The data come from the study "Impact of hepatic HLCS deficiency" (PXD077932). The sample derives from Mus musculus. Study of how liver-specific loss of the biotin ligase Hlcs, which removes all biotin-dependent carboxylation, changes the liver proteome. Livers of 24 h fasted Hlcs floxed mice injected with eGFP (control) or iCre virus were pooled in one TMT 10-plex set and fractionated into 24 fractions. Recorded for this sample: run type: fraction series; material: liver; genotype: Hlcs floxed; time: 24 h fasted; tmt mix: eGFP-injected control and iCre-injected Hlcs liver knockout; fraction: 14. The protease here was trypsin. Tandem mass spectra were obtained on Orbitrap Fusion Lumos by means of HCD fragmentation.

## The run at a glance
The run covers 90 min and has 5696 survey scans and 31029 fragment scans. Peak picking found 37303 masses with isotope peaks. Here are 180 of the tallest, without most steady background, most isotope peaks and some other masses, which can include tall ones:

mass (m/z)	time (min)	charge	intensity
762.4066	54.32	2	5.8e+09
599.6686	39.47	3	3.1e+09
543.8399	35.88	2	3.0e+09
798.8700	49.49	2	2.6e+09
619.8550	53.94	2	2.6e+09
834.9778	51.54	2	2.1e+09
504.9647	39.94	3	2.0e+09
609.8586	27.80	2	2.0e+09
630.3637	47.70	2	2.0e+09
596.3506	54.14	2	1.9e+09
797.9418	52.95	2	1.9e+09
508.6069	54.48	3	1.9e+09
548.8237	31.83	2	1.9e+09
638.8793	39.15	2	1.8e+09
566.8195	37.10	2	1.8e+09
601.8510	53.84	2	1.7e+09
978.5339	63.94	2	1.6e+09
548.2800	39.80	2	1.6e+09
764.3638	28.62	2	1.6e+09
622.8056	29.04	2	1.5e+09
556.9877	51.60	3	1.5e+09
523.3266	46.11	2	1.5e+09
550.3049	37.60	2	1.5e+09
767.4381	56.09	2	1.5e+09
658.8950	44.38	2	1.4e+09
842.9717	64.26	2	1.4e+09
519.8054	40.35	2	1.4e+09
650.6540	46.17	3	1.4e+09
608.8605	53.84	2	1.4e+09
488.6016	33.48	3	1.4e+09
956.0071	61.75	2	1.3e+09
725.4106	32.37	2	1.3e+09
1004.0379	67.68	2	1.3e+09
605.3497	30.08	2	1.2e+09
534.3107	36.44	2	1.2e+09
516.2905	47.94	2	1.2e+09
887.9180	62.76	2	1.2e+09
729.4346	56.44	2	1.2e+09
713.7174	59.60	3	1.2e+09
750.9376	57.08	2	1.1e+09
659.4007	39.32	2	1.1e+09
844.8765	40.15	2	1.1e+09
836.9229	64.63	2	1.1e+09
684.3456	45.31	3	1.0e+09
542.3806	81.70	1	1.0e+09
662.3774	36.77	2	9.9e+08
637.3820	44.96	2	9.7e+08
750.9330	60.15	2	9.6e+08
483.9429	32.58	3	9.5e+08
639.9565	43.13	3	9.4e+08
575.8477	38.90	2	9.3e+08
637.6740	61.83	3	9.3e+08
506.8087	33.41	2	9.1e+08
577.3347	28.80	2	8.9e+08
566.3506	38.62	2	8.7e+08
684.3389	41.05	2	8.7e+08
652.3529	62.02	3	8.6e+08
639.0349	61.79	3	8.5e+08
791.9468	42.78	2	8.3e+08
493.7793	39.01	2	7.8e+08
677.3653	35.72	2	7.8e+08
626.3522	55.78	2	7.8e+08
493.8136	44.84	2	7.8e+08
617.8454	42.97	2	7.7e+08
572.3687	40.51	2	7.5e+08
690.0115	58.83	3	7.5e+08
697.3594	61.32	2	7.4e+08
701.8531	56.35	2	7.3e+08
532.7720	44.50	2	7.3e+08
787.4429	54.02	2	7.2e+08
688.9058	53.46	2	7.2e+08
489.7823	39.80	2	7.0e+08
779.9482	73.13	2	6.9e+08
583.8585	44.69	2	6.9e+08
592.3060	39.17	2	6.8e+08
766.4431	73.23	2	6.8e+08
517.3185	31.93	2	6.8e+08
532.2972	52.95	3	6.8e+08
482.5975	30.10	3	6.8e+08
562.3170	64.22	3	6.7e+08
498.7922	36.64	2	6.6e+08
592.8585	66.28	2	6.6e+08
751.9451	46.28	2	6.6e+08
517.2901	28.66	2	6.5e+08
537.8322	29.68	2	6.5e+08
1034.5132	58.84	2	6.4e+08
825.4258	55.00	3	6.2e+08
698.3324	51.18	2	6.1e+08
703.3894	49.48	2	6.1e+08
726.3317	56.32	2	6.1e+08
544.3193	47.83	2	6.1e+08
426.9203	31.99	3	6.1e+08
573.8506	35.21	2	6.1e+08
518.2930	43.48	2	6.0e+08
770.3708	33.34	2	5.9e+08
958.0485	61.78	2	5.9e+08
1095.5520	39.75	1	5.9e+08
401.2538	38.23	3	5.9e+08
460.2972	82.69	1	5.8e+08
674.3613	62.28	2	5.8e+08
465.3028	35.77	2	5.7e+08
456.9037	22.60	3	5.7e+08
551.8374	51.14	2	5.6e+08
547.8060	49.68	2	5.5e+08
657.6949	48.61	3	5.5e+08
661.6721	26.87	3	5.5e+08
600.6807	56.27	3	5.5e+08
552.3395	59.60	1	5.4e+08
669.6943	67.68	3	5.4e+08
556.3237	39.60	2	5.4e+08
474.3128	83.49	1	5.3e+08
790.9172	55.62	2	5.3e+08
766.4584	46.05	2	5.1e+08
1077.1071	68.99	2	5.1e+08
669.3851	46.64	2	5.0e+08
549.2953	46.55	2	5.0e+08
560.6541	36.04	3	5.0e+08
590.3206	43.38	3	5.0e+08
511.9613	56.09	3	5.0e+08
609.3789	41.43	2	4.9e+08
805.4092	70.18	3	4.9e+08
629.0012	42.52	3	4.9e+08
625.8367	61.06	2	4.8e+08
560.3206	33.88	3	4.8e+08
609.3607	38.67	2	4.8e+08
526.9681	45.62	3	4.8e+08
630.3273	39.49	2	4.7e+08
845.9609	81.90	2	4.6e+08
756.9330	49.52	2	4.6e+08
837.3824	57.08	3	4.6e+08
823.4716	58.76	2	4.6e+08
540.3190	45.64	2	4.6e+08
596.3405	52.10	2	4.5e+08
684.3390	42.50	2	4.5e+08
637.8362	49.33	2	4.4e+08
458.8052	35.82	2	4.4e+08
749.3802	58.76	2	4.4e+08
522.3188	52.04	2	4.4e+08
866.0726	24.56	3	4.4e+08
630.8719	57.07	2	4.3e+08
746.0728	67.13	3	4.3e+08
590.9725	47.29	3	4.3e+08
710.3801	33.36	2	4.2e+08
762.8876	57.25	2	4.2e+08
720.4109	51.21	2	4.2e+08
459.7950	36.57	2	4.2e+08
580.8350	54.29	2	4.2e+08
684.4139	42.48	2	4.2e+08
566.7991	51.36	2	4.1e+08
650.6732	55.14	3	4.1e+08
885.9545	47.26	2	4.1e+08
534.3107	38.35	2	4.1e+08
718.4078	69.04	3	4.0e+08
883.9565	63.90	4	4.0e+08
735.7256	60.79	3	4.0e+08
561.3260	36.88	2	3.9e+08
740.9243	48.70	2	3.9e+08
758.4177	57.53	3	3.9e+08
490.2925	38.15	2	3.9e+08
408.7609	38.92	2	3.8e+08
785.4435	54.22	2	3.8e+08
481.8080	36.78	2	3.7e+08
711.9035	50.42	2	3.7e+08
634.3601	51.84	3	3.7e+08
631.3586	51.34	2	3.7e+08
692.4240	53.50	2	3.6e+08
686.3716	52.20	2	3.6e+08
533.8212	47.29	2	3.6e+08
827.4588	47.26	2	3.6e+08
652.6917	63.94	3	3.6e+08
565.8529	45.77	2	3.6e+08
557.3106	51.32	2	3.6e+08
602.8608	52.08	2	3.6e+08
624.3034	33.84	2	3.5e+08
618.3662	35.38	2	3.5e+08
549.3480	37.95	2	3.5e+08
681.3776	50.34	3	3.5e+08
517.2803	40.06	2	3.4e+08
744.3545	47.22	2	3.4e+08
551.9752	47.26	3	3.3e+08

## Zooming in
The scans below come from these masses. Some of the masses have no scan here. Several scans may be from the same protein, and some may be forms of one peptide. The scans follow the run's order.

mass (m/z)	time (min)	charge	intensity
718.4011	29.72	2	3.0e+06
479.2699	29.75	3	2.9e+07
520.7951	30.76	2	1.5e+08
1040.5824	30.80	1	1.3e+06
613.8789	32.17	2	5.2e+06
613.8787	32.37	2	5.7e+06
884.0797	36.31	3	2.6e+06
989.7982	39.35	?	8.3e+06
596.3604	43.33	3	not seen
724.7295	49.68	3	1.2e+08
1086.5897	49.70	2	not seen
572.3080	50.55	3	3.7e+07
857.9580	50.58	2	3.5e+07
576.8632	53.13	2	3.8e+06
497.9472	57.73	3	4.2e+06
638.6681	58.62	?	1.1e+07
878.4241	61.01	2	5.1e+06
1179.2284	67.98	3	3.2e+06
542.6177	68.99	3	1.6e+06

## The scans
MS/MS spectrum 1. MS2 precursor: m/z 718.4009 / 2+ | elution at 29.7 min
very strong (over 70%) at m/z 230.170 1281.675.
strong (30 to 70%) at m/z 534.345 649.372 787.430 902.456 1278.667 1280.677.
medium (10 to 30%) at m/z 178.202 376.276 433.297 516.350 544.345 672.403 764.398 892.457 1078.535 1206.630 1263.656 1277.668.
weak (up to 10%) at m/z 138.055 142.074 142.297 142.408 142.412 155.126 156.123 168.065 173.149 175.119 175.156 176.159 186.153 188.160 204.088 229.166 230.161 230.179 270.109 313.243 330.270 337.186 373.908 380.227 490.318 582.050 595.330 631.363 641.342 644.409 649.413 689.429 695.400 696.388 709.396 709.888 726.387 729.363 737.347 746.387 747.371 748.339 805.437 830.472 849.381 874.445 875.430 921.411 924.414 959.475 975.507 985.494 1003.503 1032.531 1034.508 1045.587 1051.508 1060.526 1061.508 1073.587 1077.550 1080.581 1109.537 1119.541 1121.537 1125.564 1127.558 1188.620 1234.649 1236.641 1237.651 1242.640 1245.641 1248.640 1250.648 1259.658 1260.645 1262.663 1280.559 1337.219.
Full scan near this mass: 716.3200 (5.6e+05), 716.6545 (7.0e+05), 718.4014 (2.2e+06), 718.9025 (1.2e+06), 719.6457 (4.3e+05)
Suggested sequence: K[TMT6plex]WQDDTGK[TMT6plex] (prob. 95%)
Source protein: Large ribosomal subunit protein uL3 (Rpl3, P27659)
Assignments: 376.276 y1 +K[TMT6plex] | 433.297 y2 +G | 534.345 y3 +T | 649.372 y4 +D | 764.398 y5 +D | 892.457 y6 +Q | 1078.535 y7 +W | 544.345 b2 +K[TMT6plex]W | 672.403 b3 +Q | 787.430 b4 +D | 902.456 b5 +D | 1003.503 b6 +T | 1060.526 b7 +G | 631.363 y4-H2O | 746.387 y5-H2O | 747.371 y5-NH3 | 874.445 y6-H2O | 875.430 y6-NH3 | 1061.508 y7-NH3 | 985.494 b6-H2O | 330.270 a1 | 516.350 a2 | 644.409 a3 | 975.507 a6 | 1032.531 a7 | 709.396 precursor-H2O++ | 709.888 precursor-NH3++ | 230.170 cleaved tag

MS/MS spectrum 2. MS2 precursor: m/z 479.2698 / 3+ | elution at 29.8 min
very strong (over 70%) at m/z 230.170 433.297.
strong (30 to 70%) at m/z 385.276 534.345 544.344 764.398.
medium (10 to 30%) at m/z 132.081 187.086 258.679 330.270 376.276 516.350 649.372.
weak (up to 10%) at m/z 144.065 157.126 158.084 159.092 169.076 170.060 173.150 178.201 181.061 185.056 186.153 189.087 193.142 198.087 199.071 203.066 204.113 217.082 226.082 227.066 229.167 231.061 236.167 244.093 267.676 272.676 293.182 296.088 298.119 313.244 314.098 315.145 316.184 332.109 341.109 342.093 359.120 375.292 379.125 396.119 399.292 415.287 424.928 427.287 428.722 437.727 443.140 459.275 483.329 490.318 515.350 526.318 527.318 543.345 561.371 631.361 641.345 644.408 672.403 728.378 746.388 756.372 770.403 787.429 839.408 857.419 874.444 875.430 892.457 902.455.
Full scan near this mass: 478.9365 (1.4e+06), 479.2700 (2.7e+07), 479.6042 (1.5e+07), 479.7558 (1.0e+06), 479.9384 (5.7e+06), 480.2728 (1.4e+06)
Same neutral mass as scan 1, at another charge and at about the same time. The peaks in common include scan 1's b4, b5, y1, y2, y3, y4, y5 and y6.
Suggested sequence: K[TMT6plex]WQDDTGK[TMT6plex] (prob. 85%); or [TMT6plex]-KWQDDTGK[TMT6plex] (prob. 5%)
Source protein: Large ribosomal subunit protein uL3 (Rpl3, P27659)
Assignments (best match): 376.276 y1 +K[TMT6plex] | 433.297 y2 +G | 534.345 y3 +T | 267.676 y3++ | 649.372 y4 +D | 764.398 y5 +D | 892.457 y6 +Q | 544.344 b2 +K[TMT6plex]W | 272.676 b2++ | 672.403 b3 +Q | 787.429 b4 +D | 902.455 b5 +D | 415.287 y2-H2O | 631.361 y4-H2O | 316.184 y4-H2O++ | 746.388 y5-H2O | 874.444 y6-H2O | 875.430 y6-NH3 | 437.727 y6-H2O++ | 527.318 b2-NH3 | 770.403 b4-NH3 | 330.270 a1 | 516.350 a2 | 644.408 a3 | 189.087 int. DT-CO | 199.071 int. DT-H2O | 203.066 int. DD-CO | 217.082 int. DT | 231.061 int. DD | 244.093 int. QD | 314.098 int. DDT-H2O | 315.145 int. WQ | 332.109 int. DDT | 359.120 int. QDD | 159.092 immonium W | 230.170 cleaved tag

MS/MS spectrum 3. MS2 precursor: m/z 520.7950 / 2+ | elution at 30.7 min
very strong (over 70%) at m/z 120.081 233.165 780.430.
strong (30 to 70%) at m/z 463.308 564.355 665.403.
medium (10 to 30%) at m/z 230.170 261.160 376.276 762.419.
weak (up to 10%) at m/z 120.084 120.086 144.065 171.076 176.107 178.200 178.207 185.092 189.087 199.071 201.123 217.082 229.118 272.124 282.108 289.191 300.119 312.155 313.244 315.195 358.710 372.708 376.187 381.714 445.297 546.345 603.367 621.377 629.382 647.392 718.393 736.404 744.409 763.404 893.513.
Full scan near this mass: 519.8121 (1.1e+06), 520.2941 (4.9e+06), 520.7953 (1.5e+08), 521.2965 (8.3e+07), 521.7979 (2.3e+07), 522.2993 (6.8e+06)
Suggested sequence: FIDTTSK[TMT6plex] (prob. 99%)
Source protein: Large ribosomal subunit protein uL3 (Rpl3, P27659) (or a close relative)
Assignments: 376.276 y1 +K[TMT6plex] | 463.308 y2 +S | 564.355 y3 +T | 665.403 y4 +T | 780.430 y5 +D | 893.513 y6 +I | 261.160 b2 +FI | 376.187 b3 +D | 445.297 y2-H2O | 546.345 y3-H2O | 647.392 y4-H2O | 762.419 y5-H2O | 763.404 y5-NH3 | 381.714 y5-H2O++ | 233.165 a2 | 171.076 int. TS-H2O | 189.087 int. TS | 199.071 int. DT-H2O | 201.123 int. ID-CO | 217.082 int. DT | 229.118 int. ID | 120.081 immonium F | 230.170 cleaved tag

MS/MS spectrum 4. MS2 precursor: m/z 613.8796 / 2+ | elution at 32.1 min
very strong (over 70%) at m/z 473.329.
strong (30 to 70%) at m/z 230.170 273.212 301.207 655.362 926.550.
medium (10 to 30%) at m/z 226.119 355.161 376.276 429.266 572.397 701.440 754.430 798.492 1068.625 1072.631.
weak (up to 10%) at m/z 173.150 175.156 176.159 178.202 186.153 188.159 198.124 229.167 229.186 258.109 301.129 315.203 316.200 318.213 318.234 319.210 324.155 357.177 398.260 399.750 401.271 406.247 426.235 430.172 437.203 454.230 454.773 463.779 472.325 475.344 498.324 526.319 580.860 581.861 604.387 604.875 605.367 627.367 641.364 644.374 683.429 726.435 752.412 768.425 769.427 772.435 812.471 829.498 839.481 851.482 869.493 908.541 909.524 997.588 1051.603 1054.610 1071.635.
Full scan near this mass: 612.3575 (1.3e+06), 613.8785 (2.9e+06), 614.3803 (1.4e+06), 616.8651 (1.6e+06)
Suggested sequence: [TMT6plex]-AQPPEVK[TMT6plex] (prob. 99%)
Source protein: Solute carrier family 2, facilitated glucose transporter member 9 (Slc2a9, Q3T9X0)
Assignments: 376.276 y1 +K[TMT6plex] | 475.344 y2 +V | 604.387 y3 +E | 701.440 y4 +P | 798.492 y5 +P | 399.750 y5++ | 926.550 y6 +Q | 463.779 y6++ | 301.207 b1 +[TMT6plex]-A | 429.266 b2 +Q | 526.319 b3 +P | 752.412 b5 +PE | 851.482 b6 +V | 683.429 y4-H2O | 908.541 y6-H2O | 909.524 y6-NH3 | 454.773 y6-H2O++ | 273.212 a1 | 401.271 a2 | 498.324 a3 | 604.875 precursor-H2O++ | 605.367 precursor-NH3++ | 324.155 int. PPE | 230.170 cleaved tag

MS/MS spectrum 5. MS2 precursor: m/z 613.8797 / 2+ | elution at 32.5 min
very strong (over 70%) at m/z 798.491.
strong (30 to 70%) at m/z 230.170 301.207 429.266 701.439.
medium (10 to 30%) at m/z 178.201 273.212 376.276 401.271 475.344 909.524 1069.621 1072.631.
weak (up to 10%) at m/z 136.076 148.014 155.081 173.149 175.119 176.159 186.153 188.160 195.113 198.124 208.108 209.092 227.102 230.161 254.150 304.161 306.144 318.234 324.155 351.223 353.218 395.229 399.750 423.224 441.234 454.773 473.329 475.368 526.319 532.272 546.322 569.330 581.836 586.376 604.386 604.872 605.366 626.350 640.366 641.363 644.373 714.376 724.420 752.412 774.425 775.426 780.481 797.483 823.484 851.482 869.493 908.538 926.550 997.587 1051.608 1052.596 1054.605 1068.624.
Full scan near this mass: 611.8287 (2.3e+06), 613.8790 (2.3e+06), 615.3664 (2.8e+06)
The same precursor as scan 4 and at about the same time. The peaks in common include that scan's b6, y1, y2, y3, y4, y5, y5++ and y6.
Suggested sequence: [TMT6plex]-AQPPEVK[TMT6plex] (prob. 99%)
Source protein: Solute carrier family 2, facilitated glucose transporter member 9 (Slc2a9, Q3T9X0)
Assignments: 376.276 y1 +K[TMT6plex] | 475.344 y2 +V | 604.386 y3 +E | 701.439 y4 +P | 351.223 y4++ | 798.491 y5 +P | 399.750 y5++ | 926.550 y6 +Q | 301.207 b1 +[TMT6plex]-A | 429.266 b2 +Q | 526.319 b3 +P | 752.412 b5 +PE | 851.482 b6 +V | 586.376 y3-H2O | 780.481 y5-H2O | 908.538 y6-H2O | 909.524 y6-NH3 | 454.773 y6-H2O++ | 273.212 a1 | 401.271 a2 | 724.420 a5 | 823.484 a6 | 604.872 precursor-H2O++ | 605.366 precursor-NH3++ | 195.113 int. PP | 209.092 int. PE-H2O | 227.102 int. PE | 306.144 int. PPE-H2O | 324.155 int. PPE | 423.224 int. PPEV | 230.170 cleaved tag

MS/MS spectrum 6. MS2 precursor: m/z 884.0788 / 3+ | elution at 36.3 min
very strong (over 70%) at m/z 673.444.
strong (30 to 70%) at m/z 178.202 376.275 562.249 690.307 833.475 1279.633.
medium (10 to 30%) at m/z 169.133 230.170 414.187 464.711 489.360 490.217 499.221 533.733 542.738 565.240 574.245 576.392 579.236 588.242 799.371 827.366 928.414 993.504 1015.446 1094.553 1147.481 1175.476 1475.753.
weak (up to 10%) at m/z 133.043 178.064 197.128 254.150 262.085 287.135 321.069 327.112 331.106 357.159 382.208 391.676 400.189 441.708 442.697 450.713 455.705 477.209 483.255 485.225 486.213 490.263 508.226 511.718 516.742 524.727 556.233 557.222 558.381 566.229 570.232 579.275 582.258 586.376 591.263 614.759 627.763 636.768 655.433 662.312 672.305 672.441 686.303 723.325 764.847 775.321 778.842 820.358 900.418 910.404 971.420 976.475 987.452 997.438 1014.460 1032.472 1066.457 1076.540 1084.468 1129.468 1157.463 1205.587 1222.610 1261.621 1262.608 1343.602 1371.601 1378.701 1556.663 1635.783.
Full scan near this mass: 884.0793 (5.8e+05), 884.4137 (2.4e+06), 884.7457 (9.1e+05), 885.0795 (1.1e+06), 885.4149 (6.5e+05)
Suggested sequence: [TMT6plex]-GC[Carbamidomethyl]DQHTSC[Carbamidomethyl]PVGQTC[Carbamidomethyl]C[Carbamidomethyl]PSLK[TMT6plex] (prob. 99%)
Source protein: Progranulin (Grn, P28798)
Assignments: 376.275 y1 +K[TMT6plex] | 489.360 y2 +L | 576.392 y3 +S | 673.444 y4 +P | 833.475 y5 +C[Carbamidomethyl] | 993.504 y6 +C[Carbamidomethyl] | 1094.553 y7 +T | 1222.610 y8 +Q | 1279.633 y9 +G | 1378.701 y10 +V | 1475.753 y11 +P | 1635.783 y12 +C[Carbamidomethyl] | 562.249 b3 +[TMT6plex]-GC[Carbamidomethyl]D | 690.307 b4 +Q | 827.366 b5 +H | 414.187 b5++ | 928.414 b6 +T | 464.711 b6++ | 1015.446 b7 +S | 508.226 b7++ | 1175.476 b8 +C[Carbamidomethyl] | 588.242 b8++ | 636.768 b9++ +P | 1371.601 b10 +V | 686.303 b10++ | 1556.663 b12 +GQ | 778.842 b12++ | 558.381 y3-H2O | 655.433 y4-H2O | 976.475 y6-NH3 | 1076.540 y7-H2O | 1205.587 y8-NH3 | 1261.621 y9-H2O | 1262.608 y9-NH3 | 910.404 b6-H2O | 455.705 b6-H2O++ | 997.438 b7-H2O | 499.221 b7-H2O++ | 1157.463 b8-H2O | 579.236 b8-H2O++ | 627.763 b9-H2O++ | 820.358 b13-H2O++ | 1129.468 b18-NH3++ | 662.312 a4 | 799.371 a5 | 900.418 a6 | 987.452 a7 | 1147.481 a8 | 1343.602 a10 | 169.133 int. PV-CO | 197.128 int. PV | 254.150 int. PVG | 262.085 int. TC[Carbamidomethyl] | 287.135 int. GQT | 321.069 int. C[Carbamidomethyl]C[Carbamidomethyl] | 357.159 int. C[Carbamidomethyl]PV | 382.208 int. PVGQ | 483.255 int. PVGQT | 133.043 immonium C(cam) | 230.170 cleaved tag

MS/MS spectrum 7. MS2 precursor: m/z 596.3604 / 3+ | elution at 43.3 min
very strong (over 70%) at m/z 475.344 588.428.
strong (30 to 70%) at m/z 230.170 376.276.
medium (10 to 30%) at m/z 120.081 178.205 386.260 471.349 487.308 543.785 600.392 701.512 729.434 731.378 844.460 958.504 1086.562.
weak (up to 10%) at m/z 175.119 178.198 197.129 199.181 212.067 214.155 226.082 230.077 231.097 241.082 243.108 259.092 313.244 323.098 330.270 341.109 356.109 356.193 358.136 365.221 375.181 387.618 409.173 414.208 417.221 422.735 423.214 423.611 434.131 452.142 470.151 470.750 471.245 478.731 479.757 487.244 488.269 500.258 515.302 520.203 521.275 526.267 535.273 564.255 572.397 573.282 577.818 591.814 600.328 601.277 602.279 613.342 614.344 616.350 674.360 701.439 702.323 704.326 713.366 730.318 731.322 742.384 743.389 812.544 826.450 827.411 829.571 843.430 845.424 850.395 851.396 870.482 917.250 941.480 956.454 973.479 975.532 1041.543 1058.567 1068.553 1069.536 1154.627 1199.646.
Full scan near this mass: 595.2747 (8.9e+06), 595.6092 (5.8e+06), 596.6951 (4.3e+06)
Suggested sequence: IK[TMT6plex]EEDNQLIVK[TMT6plex] (prob. 99%)
Source protein: CD82 antigen (Cd82, P40237)
Assignments: 376.276 y1 +K[TMT6plex] | 475.344 y2 +V | 588.428 y3 +I | 701.512 y4 +L | 829.571 y5 +Q | 471.349 b2 +IK[TMT6plex] | 600.392 b3 +E | 729.434 b4 +E | 365.221 b4++ | 844.460 b5 +D | 422.735 b5++ | 958.504 b6 +N | 479.757 b6++ | 1086.562 b7 +Q | 543.785 b7++ | 1199.646 b8 +L | 600.328 b8++ | 812.544 y5-NH3 | 826.450 b5-H2O | 941.480 b6-NH3 | 470.750 b6-H2O++ | 471.245 b6-NH3++ | 1068.553 b7-H2O | 1069.536 b7-NH3 | 535.273 b7-NH3++ | 591.814 b8-NH3++ | 572.397 a3 | 701.439 a4 | 1058.567 a7 | 230.077 int. DN | 231.097 int. EE-CO | 241.082 int. EE-H2O | 243.108 int. NQ | 259.092 int. EE | 356.193 int. NQL | 358.136 int. DNQ | 487.308 int. K[TMT6plex]E | 616.350 int. K[TMT6plex]EE | 731.378 int. K[TMT6plex]EED | 230.170 cleaved tag

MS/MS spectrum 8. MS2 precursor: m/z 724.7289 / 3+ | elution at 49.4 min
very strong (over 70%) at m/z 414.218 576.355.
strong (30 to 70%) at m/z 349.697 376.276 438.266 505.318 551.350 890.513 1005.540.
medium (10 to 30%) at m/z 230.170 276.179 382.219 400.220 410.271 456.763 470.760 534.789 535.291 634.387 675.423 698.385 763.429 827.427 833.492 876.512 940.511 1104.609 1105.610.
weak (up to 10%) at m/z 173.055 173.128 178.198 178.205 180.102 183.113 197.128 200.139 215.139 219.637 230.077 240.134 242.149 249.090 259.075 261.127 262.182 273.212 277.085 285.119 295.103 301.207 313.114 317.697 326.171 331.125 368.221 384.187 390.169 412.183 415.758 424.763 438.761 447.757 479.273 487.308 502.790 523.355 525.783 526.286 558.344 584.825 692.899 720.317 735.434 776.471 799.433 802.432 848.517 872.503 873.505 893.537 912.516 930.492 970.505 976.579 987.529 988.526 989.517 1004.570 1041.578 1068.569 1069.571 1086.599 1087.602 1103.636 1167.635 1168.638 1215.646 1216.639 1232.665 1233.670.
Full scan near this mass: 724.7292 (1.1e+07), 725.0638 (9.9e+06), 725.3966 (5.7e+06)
Suggested sequence: [TMT6plex]-AHLM[Oxidation]EIQVN[Deamidated]GGTVAEK[TMT6plex] (prob. 99%)
Source protein: Large ribosomal subunit protein uL3 (Rpl3, P27659)
Assignments: 376.276 y1 +K[TMT6plex] | 505.318 y2 +E | 576.355 y3 +A | 675.423 y4 +V | 776.471 y5 +T | 833.492 y6 +G | 890.513 y7 +G | 1005.540 y8 +N[Deamidated] | 1104.609 y9 +V | 1232.665 y10 +Q | 301.207 b1 +[TMT6plex]-A | 438.266 b2 +H | 219.637 b2++ | 551.350 b3 +L | 276.179 b3++ | 698.385 b4 +M[Oxidation] | 349.697 b4++ | 827.427 b5 +E | 414.218 b5++ | 940.511 b6 +I | 470.760 b6++ | 1068.569 b7 +Q | 534.789 b7++ | 1167.635 b8 +V | 487.308 y2-H2O | 558.344 y3-H2O | 872.503 y7-H2O | 987.529 y8-H2O | 1086.599 y9-H2O | 1215.646 y10-NH3 | 634.387 b4-CH4SO | 763.429 b5-CH4SO | 876.512 b6-CH4SO | 1004.570 b7-CH4SO | 525.783 b7-H2O++ | 1103.636 b8-CH4SO | 273.212 a1 | 410.271 a2 | 523.355 a3 | 799.433 a5 | 912.516 a6 | 173.055 int. N[Deamidated]G | 230.077 int. N[Deamidated]GG | 242.149 int. IQ | 249.090 int. M[Oxidation]E-CO | 259.075 int. M[Oxidation]E-H2O | 261.127 int. LM[Oxidation] | 277.085 int. M[Oxidation]E | 331.125 int. N[Deamidated]GGT | 390.169 int. LM[Oxidation]E | 230.170 cleaved tag | 526.286 b7-H2O++ 13C | 535.291 b7++ 13C | 873.505 y7-H2O 13C | 1069.571 b7 13C | 1105.610 y9 13C | 1168.638 b8 13C | 1216.639 y10-NH3 13C

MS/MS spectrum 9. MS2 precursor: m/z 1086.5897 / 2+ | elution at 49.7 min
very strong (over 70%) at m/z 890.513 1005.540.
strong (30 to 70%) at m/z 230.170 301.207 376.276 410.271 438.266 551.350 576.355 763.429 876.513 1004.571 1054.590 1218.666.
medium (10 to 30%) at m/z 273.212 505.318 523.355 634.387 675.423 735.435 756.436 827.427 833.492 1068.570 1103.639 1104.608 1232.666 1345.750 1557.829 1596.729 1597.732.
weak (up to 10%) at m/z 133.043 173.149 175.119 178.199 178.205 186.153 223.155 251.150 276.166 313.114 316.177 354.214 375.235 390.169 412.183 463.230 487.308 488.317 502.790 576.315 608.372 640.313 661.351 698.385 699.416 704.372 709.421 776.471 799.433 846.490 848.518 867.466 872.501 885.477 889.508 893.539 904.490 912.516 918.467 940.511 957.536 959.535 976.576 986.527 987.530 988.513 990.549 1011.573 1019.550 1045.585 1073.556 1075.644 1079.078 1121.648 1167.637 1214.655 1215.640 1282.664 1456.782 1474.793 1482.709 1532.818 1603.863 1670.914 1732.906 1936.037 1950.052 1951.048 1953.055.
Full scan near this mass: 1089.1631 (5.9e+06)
The same neutral mass as scan 8, in a different charge state and at about the same time. The peaks in common include scan 8's y3, y4, y5, y6, y7, y8, y9 and y10.
Suggested sequence: [TMT6plex]-AHLM[Oxidation]EIQVN[Deamidated]GGTVAEK[TMT6plex] (prob. 99%)
Source protein: Large ribosomal subunit protein uL3 (Rpl3, P27659)
Assignments: 376.276 y1 +K[TMT6plex] | 505.318 y2 +E | 576.355 y3 +A | 675.423 y4 +V | 776.471 y5 +T | 833.492 y6 +G | 890.513 y7 +G | 1005.540 y8 +N[Deamidated] | 1104.608 y9 +V | 1232.666 y10 +Q | 1345.750 y11 +I | 1474.793 y12 +E | 301.207 b1 +[TMT6plex]-A | 438.266 b2 +H | 551.350 b3 +L | 698.385 b4 +M[Oxidation] | 827.427 b5 +E | 940.511 b6 +I | 1068.570 b7 +Q | 1167.637 b8 +V | 1282.664 b9 +N[Deamidated] | 487.308 y2-H2O | 872.501 y7-H2O | 987.530 y8-H2O | 988.513 y8-NH3 | 1214.655 y10-H2O | 1215.640 y10-NH3 | 1456.782 y12-H2O | 1557.829 y13-CH4SO | 1670.914 y14-CH4SO | 634.387 b4-CH4SO | 763.429 b5-CH4SO | 876.513 b6-CH4SO | 1004.571 b7-CH4SO | 1103.639 b8-CH4SO | 1218.666 b9-CH4SO | 1532.818 b13-CH4SO | 1603.863 b14-CH4SO | 1732.906 b15-CH4SO | 273.212 a1 | 410.271 a2 | 523.355 a3 | 799.433 a5 | 912.516 a6 | 1054.590 precursor-CH4SO++ | 223.155 int. HL-CO | 251.150 int. HL | 390.169 int. LM[Oxidation]E | 230.170 cleaved tag

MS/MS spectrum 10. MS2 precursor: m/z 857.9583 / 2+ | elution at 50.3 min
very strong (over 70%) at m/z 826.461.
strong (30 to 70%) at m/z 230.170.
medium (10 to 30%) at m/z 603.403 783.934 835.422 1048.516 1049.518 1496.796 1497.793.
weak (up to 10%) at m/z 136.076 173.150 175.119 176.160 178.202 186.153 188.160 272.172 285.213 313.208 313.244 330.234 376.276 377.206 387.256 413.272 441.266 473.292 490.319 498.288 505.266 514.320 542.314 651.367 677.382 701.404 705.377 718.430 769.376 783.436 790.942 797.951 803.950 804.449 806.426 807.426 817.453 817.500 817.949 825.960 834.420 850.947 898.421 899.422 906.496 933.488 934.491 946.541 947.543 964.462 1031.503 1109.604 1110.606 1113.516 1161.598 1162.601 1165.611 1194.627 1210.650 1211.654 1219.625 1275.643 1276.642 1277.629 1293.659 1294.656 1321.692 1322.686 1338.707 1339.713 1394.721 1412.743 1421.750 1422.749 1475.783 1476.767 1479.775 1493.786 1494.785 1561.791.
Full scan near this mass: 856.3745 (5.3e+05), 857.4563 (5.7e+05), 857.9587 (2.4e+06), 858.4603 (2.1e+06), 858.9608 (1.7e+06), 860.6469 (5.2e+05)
Suggested sequence: [TMT6plex]-M[Oxidation]QTYEVDLNK[TMT6plex] (prob. 90%)
Source protein: Succinate dehydrogenase [ubiquinone] iron-sulfur subunit, mitochondrial (Sdhb, Q9CQA3)
Assignments: 376.276 y1 +K[TMT6plex] | 490.319 y2 +N | 603.403 y3 +L | 718.430 y4 +D | 817.500 y5 +V | 946.541 y6 +E | 1109.604 y7 +Y | 1210.650 y8 +T | 1338.707 y9 +Q | 377.206 b1 +[TMT6plex]-M[Oxidation] | 505.266 b2 +Q | 769.376 b4 +TY | 898.421 b5 +E | 473.292 y2-NH3 | 701.404 y4-NH3 | 1321.692 y9-NH3 | 441.266 b2-CH4SO | 542.314 b3-CH4SO | 705.377 b4-CH4SO | 834.420 b5-CH4SO | 933.488 b6-CH4SO | 1048.516 b7-CH4SO | 1161.598 b8-CH4SO | 1275.643 b9-CH4SO | 825.960 precursor-CH4SO++ | 136.076 immonium Y | 230.170 cleaved tag | 835.422 b5-CH4SO 13C

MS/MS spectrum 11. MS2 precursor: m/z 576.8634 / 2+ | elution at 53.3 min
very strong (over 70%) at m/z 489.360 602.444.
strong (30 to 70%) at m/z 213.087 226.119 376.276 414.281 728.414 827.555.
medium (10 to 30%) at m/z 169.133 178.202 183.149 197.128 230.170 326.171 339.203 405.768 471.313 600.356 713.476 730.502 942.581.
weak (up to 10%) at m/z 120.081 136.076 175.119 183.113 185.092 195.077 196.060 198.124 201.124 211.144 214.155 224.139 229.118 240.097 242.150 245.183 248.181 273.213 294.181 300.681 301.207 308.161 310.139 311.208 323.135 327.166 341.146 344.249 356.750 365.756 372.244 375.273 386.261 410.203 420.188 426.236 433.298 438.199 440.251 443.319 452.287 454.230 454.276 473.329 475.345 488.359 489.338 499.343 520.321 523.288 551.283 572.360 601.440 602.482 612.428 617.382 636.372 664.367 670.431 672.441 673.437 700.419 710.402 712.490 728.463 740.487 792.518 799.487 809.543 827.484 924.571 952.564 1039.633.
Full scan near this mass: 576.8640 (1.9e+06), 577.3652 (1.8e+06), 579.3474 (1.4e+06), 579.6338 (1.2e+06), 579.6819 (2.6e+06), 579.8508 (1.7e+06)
Suggested sequence: LPDPQILK[TMT6plex] (prob. 99%)
Source protein: Progranulin (Grn, P28798)
Assignments: 376.276 y1 +K[TMT6plex] | 489.360 y2 +L | 602.444 y3 +I | 730.502 y4 +Q | 365.756 y4++ | 827.555 y5 +P | 414.281 y5++ | 942.581 y6 +D | 1039.633 y7 +P | 520.321 y7++ | 211.144 b2 +LP | 326.171 b3 +D | 551.283 b5 +PQ | 664.367 b6 +I | 712.490 y4-H2O | 713.476 y4-NH3 | 405.768 y5-NH3++ | 924.571 y6-H2O | 308.161 b3-H2O | 183.149 a2 | 523.288 a5 | 636.372 a6 | 185.092 int. PD-CO | 198.124 int. PQ-CO | 213.087 int. PD | 214.155 int. QI-CO | 226.119 int. PQ | 242.150 int. QI | 310.139 int. PDP | 339.203 int. PQI | 341.146 int. DPQ | 438.199 int. PDPQ | 452.287 int. PQIL | 454.230 int. DPQI | 230.170 cleaved tag

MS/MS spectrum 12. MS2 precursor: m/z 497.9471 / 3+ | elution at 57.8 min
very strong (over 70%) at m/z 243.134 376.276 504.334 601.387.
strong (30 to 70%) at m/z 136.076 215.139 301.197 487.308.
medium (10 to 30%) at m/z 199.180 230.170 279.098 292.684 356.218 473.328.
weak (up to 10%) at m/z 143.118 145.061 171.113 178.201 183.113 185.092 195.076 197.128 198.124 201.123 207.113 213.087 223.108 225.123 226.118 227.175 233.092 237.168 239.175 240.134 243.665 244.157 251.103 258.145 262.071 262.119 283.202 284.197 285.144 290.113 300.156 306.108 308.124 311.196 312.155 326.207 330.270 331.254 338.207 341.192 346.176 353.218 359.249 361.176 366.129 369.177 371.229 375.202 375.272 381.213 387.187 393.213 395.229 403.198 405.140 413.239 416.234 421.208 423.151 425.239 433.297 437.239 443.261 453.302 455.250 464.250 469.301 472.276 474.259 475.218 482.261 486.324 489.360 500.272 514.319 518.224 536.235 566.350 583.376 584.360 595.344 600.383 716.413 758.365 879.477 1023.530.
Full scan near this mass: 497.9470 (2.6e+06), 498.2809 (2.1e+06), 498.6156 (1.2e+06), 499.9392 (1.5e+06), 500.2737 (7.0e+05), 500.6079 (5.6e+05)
Suggested sequence: IELLGSYDPQK[TMT6plex] (prob. 99%)
Source protein: Low molecular weight phosphotyrosine protein phosphatase (Acp1, Q9D358)
Assignments: 376.276 y1 +K[TMT6plex] | 504.334 y2 +Q | 601.387 y3 +P | 301.197 y3++ | 716.413 y4 +D | 879.477 y5 +Y | 1023.530 y7 +GS | 243.134 b2 +IE | 356.218 b3 +L | 469.301 b4 +L | 359.249 y1-NH3 | 486.324 y2-H2O | 487.308 y2-NH3 | 244.157 y2-NH3++ | 583.376 y3-H2O | 584.360 y3-NH3 | 292.684 y3-NH3++ | 225.123 b2-H2O | 338.207 b3-H2O | 595.344 b6-H2O | 215.139 a2 | 143.118 int. LG-CO | 145.061 int. GS | 171.113 int. LG | 185.092 int. DP-CO | 198.124 int. PQ-CO | 199.180 int. LL-CO | 213.087 int. DP | 223.108 int. SY-CO | 226.118 int. PQ | 227.175 int. LL | 233.092 int. SY-H2O | 240.134 int. LGS-H2O | 251.103 int. SY | 258.145 int. LGS | 279.098 int. YD | 284.197 int. LLG | 290.113 int. GSY-H2O | 308.124 int. GSY | 366.129 int. SYD | 371.229 int. LLGS | 413.239 int. ELLG | 421.208 int. LGSY | 423.151 int. GSYD | 136.076 immonium Y | 230.170 cleaved tag

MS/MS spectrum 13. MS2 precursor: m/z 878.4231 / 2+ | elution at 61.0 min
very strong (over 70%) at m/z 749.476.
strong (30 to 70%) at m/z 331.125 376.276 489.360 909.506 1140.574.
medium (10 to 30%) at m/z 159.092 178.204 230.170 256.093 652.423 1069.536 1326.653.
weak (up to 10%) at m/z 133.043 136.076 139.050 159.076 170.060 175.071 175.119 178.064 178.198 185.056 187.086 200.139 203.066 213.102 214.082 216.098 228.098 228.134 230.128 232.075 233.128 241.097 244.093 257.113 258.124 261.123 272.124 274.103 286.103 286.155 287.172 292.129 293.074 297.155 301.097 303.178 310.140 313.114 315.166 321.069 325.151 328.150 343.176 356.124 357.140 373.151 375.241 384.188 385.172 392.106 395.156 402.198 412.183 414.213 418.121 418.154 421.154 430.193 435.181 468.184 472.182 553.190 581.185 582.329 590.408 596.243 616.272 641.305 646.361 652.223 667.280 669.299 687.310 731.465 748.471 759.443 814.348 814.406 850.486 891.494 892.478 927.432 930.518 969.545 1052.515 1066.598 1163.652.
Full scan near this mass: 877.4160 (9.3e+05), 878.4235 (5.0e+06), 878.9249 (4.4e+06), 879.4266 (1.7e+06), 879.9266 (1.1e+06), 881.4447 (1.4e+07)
Suggested sequence: DSAGVWAC[Carbamidomethyl]C[Carbamidomethyl]PYLK[TMT6plex] (prob. 99%)
Source protein: Progranulin (Grn, P28798)
Assignments: 376.276 y1 +K[TMT6plex] | 489.360 y2 +L | 652.423 y3 +Y | 749.476 y4 +P | 909.506 y5 +C[Carbamidomethyl] | 1069.536 y6 +C[Carbamidomethyl] | 1140.574 y7 +A | 1326.653 y8 +W | 203.066 b2 +DS | 274.103 b3 +A | 331.125 b4 +G | 430.193 b5 +V | 616.272 b6 +W | 687.310 b7 +A | 731.465 y4-H2O | 892.478 y5-NH3 | 1052.515 y6-NH3 | 185.056 b2-H2O | 256.093 b3-H2O | 313.114 b4-H2O | 412.183 b5-H2O | 669.299 b7-H2O | 175.071 a2 | 402.198 a5 | 159.076 int. SA | 216.098 int. SAG | 228.134 int. AGV | 230.128 int. WA-CO | 232.075 int. AC[Carbamidomethyl] | 233.128 int. PY-CO | 258.124 int. WA | 261.123 int. PY | 286.155 int. VW | 293.074 int. C[Carbamidomethyl]C[Carbamidomethyl]-CO | 315.166 int. SAGV | 321.069 int. C[Carbamidomethyl]C[Carbamidomethyl] | 343.176 int. GVW | 392.106 int. AC[Carbamidomethyl]C[Carbamidomethyl] | 414.213 int. AGVW | 418.121 int. C[Carbamidomethyl]C[Carbamidomethyl]P | 418.154 int. WAC[Carbamidomethyl] | 421.154 int. C[Carbamidomethyl]PY | 581.185 int. C[Carbamidomethyl]C[Carbamidomethyl]PY | 133.043 immonium C(cam) | 136.076 immonium Y | 159.092 immonium W | 230.170 cleaved tag

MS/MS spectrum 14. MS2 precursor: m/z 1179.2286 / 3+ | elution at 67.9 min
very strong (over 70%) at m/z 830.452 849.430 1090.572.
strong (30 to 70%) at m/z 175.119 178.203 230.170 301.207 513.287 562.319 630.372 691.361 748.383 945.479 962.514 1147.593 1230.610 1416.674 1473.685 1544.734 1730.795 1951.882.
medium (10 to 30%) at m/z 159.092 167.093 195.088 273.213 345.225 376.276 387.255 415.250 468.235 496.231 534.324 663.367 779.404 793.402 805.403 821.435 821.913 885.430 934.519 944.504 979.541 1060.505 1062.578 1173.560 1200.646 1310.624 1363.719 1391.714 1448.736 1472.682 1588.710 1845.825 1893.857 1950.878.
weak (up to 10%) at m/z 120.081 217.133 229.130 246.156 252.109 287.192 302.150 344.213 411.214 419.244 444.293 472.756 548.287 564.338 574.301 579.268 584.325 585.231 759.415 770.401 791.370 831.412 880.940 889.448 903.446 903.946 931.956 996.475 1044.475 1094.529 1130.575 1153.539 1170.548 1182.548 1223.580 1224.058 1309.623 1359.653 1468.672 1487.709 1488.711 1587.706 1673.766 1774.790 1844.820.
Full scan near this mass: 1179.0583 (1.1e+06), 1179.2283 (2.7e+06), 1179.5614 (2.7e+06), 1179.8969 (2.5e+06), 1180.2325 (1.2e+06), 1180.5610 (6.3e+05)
Suggested sequence: [TMT6plex]-GGAFEGTLQGPFGHGYGEGAGEGIDDAEWVVAR (prob. 99%)
Source protein: EH domain-containing protein 3 (Ehd3, Q9QXY6)
Assignments: 175.119 y1 +R | 246.156 y2 +A | 345.225 y3 +V | 444.293 y4 +V | 630.372 y5 +W | 759.415 y6 +E | 830.452 y7 +A | 945.479 y8 +D | 1060.505 y9 +D | 1230.610 y11 +GI | 1359.653 y12 +E | 1416.674 y13 +G | 1487.709 y14 +A | 1544.734 y15 +G | 1673.766 y16 +E | 1730.795 y17 +G | 1893.857 y18 +Y | 1950.878 y19 +G | 1044.475 y20++ +H | 287.192 b1 +[TMT6plex]-G | 344.213 b2 +G | 415.250 b3 +A | 562.319 b4 +F | 691.361 b5 +E | 748.383 b6 +G | 849.430 b7 +T | 962.514 b8 +L | 1090.572 b9 +Q | 1147.593 b10 +G | 1391.714 b12 +PF | 1448.736 b13 +G | 793.402 b14++ +H | 821.913 b15++ +G | 903.446 b16++ +Y | 931.956 b17++ +G | 996.475 b18++ +E | 1153.539 b22++ | 229.130 y2-NH3 | 831.412 b7-H2O | 944.504 b8-H2O | 1130.575 b10-NH3 | 1587.706 b30-NH3++ | 387.255 a3 | 534.324 a4 | 663.367 a5 | 821.435 a7 | 934.519 a8 | 1062.578 a9 | 1363.719 a12 | 1173.560 precursor-NH3+++ | 167.093 int. GH-CO | 195.088 int. GH | 252.109 int. GHG | 302.150 int. GPF | 496.231 int. PFGHG | 120.081 immonium F | 159.092 immonium W | 230.170 cleaved tag | 903.946 b16++ 13C | 1488.711 y14 13C | 1951.882 y19 13C

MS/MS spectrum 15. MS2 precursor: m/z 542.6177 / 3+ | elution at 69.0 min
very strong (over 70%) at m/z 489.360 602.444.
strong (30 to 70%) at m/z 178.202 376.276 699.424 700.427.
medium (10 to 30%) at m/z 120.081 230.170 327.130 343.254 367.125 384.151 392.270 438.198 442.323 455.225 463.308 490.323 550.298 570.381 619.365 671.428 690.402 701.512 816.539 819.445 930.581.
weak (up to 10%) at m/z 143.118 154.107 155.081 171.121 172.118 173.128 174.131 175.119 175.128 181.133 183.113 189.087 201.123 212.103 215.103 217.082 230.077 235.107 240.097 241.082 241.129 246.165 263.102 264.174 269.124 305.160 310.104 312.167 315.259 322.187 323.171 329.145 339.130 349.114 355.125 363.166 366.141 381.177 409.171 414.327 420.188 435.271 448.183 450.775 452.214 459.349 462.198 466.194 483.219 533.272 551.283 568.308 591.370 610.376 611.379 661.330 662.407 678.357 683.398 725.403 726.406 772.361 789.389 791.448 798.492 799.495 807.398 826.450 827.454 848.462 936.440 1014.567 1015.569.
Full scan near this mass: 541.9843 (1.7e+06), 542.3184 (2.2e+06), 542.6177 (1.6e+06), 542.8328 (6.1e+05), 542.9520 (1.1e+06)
Suggested sequence: [TMT6plex]-LFEAEEQDLFR (prob. 99%)
Source protein: EH domain-containing protein 3 (Ehd3, Q9QXY6)
Assignments: 175.119 y1 +R | 322.187 y2 +F | 435.271 y3 +L | 550.298 y4 +D | 678.357 y5 +Q | 807.398 y6 +E | 936.440 y7 +E | 343.254 b1 +[TMT6plex]-L | 490.323 b2 +F | 619.365 b3 +E | 690.402 b4 +A | 819.445 b5 +E | 305.160 y2-NH3 | 533.272 y4-NH3 | 661.330 y5-NH3 | 789.389 y6-H2O | 315.259 a1 | 591.370 a3 | 662.407 a4 | 791.448 a5 | 120.081 immonium F | 230.170 cleaved tag

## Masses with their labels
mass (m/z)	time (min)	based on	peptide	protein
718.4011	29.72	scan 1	K[TMT6plex]WQDDTGK[TMT6plex]	Rpl3
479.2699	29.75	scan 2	K[TMT6plex]WQDDTGK[TMT6plex] (site uncertain)	Rpl3
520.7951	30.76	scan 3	FIDTTSK[TMT6plex]	Rpl3 (or a close relative)
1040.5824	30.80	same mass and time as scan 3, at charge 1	FIDTTSK[TMT6plex]	Rpl3 (or a close relative)
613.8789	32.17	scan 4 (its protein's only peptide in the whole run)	[TMT6plex]-AQPPEVK[TMT6plex]	Slc2a9 (rests on one peptide)
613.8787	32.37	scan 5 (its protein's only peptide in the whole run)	[TMT6plex]-AQPPEVK[TMT6plex]	Slc2a9 (rests on one peptide)
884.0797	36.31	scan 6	[TMT6plex]-GC[Carbamidomethyl]DQHTSC[Carbamidomethyl]PVGQTC[Carbamidomethyl]C[Carbamidomethyl]PSLK[TMT6plex]	Grn
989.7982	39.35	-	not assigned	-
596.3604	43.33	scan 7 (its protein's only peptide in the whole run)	IK[TMT6plex]EEDNQLIVK[TMT6plex]	Cd82 (rests on one peptide)
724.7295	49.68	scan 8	[TMT6plex]-AHLM[Oxidation]EIQVN[Deamidated]GGTVAEK[TMT6plex]	Rpl3
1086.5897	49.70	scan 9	[TMT6plex]-AHLM[Oxidation]EIQVN[Deamidated]GGTVAEK[TMT6plex]	Rpl3
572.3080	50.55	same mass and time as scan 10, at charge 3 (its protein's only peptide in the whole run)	[TMT6plex]-M[Oxidation]QTYEVDLNK[TMT6plex]	Sdhb (rests on one peptide)
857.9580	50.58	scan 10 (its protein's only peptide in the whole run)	[TMT6plex]-M[Oxidation]QTYEVDLNK[TMT6plex]	Sdhb (rests on one peptide)
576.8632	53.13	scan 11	LPDPQILK[TMT6plex]	Grn
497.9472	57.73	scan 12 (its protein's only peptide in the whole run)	IELLGSYDPQK[TMT6plex]	Acp1 (rests on one peptide)
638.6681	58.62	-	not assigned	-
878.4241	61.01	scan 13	DSAGVWAC[Carbamidomethyl]C[Carbamidomethyl]PYLK[TMT6plex]	Grn
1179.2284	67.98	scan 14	[TMT6plex]-GGAFEGTLQGPFGHGYGEGAGEGIDDAEWVVAR	Ehd3
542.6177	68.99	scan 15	[TMT6plex]-LFEAEEQDLFR	Ehd3

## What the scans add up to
- Scans 1, 2, 3, 8 and 9: 3 peptides of Large ribosomal subunit protein uL3 (Rpl3, P27659). These scans cover residues 136-143, 178-193 and 367-373 of its 403 residues. 1 of the peptides could also come from a close relative.
- Scans 6, 11 and 13: 3 peptides of Progranulin (Grn, P28798). These scans cover residues 352-359, 441-459 and 532-544 of its 589 residues.
- Scans 14 and 15: 2 peptides of EH domain-containing protein 3 (Ehd3, Q9QXY6). These scans cover residues 270-280 and 411-443 of its 535 residues.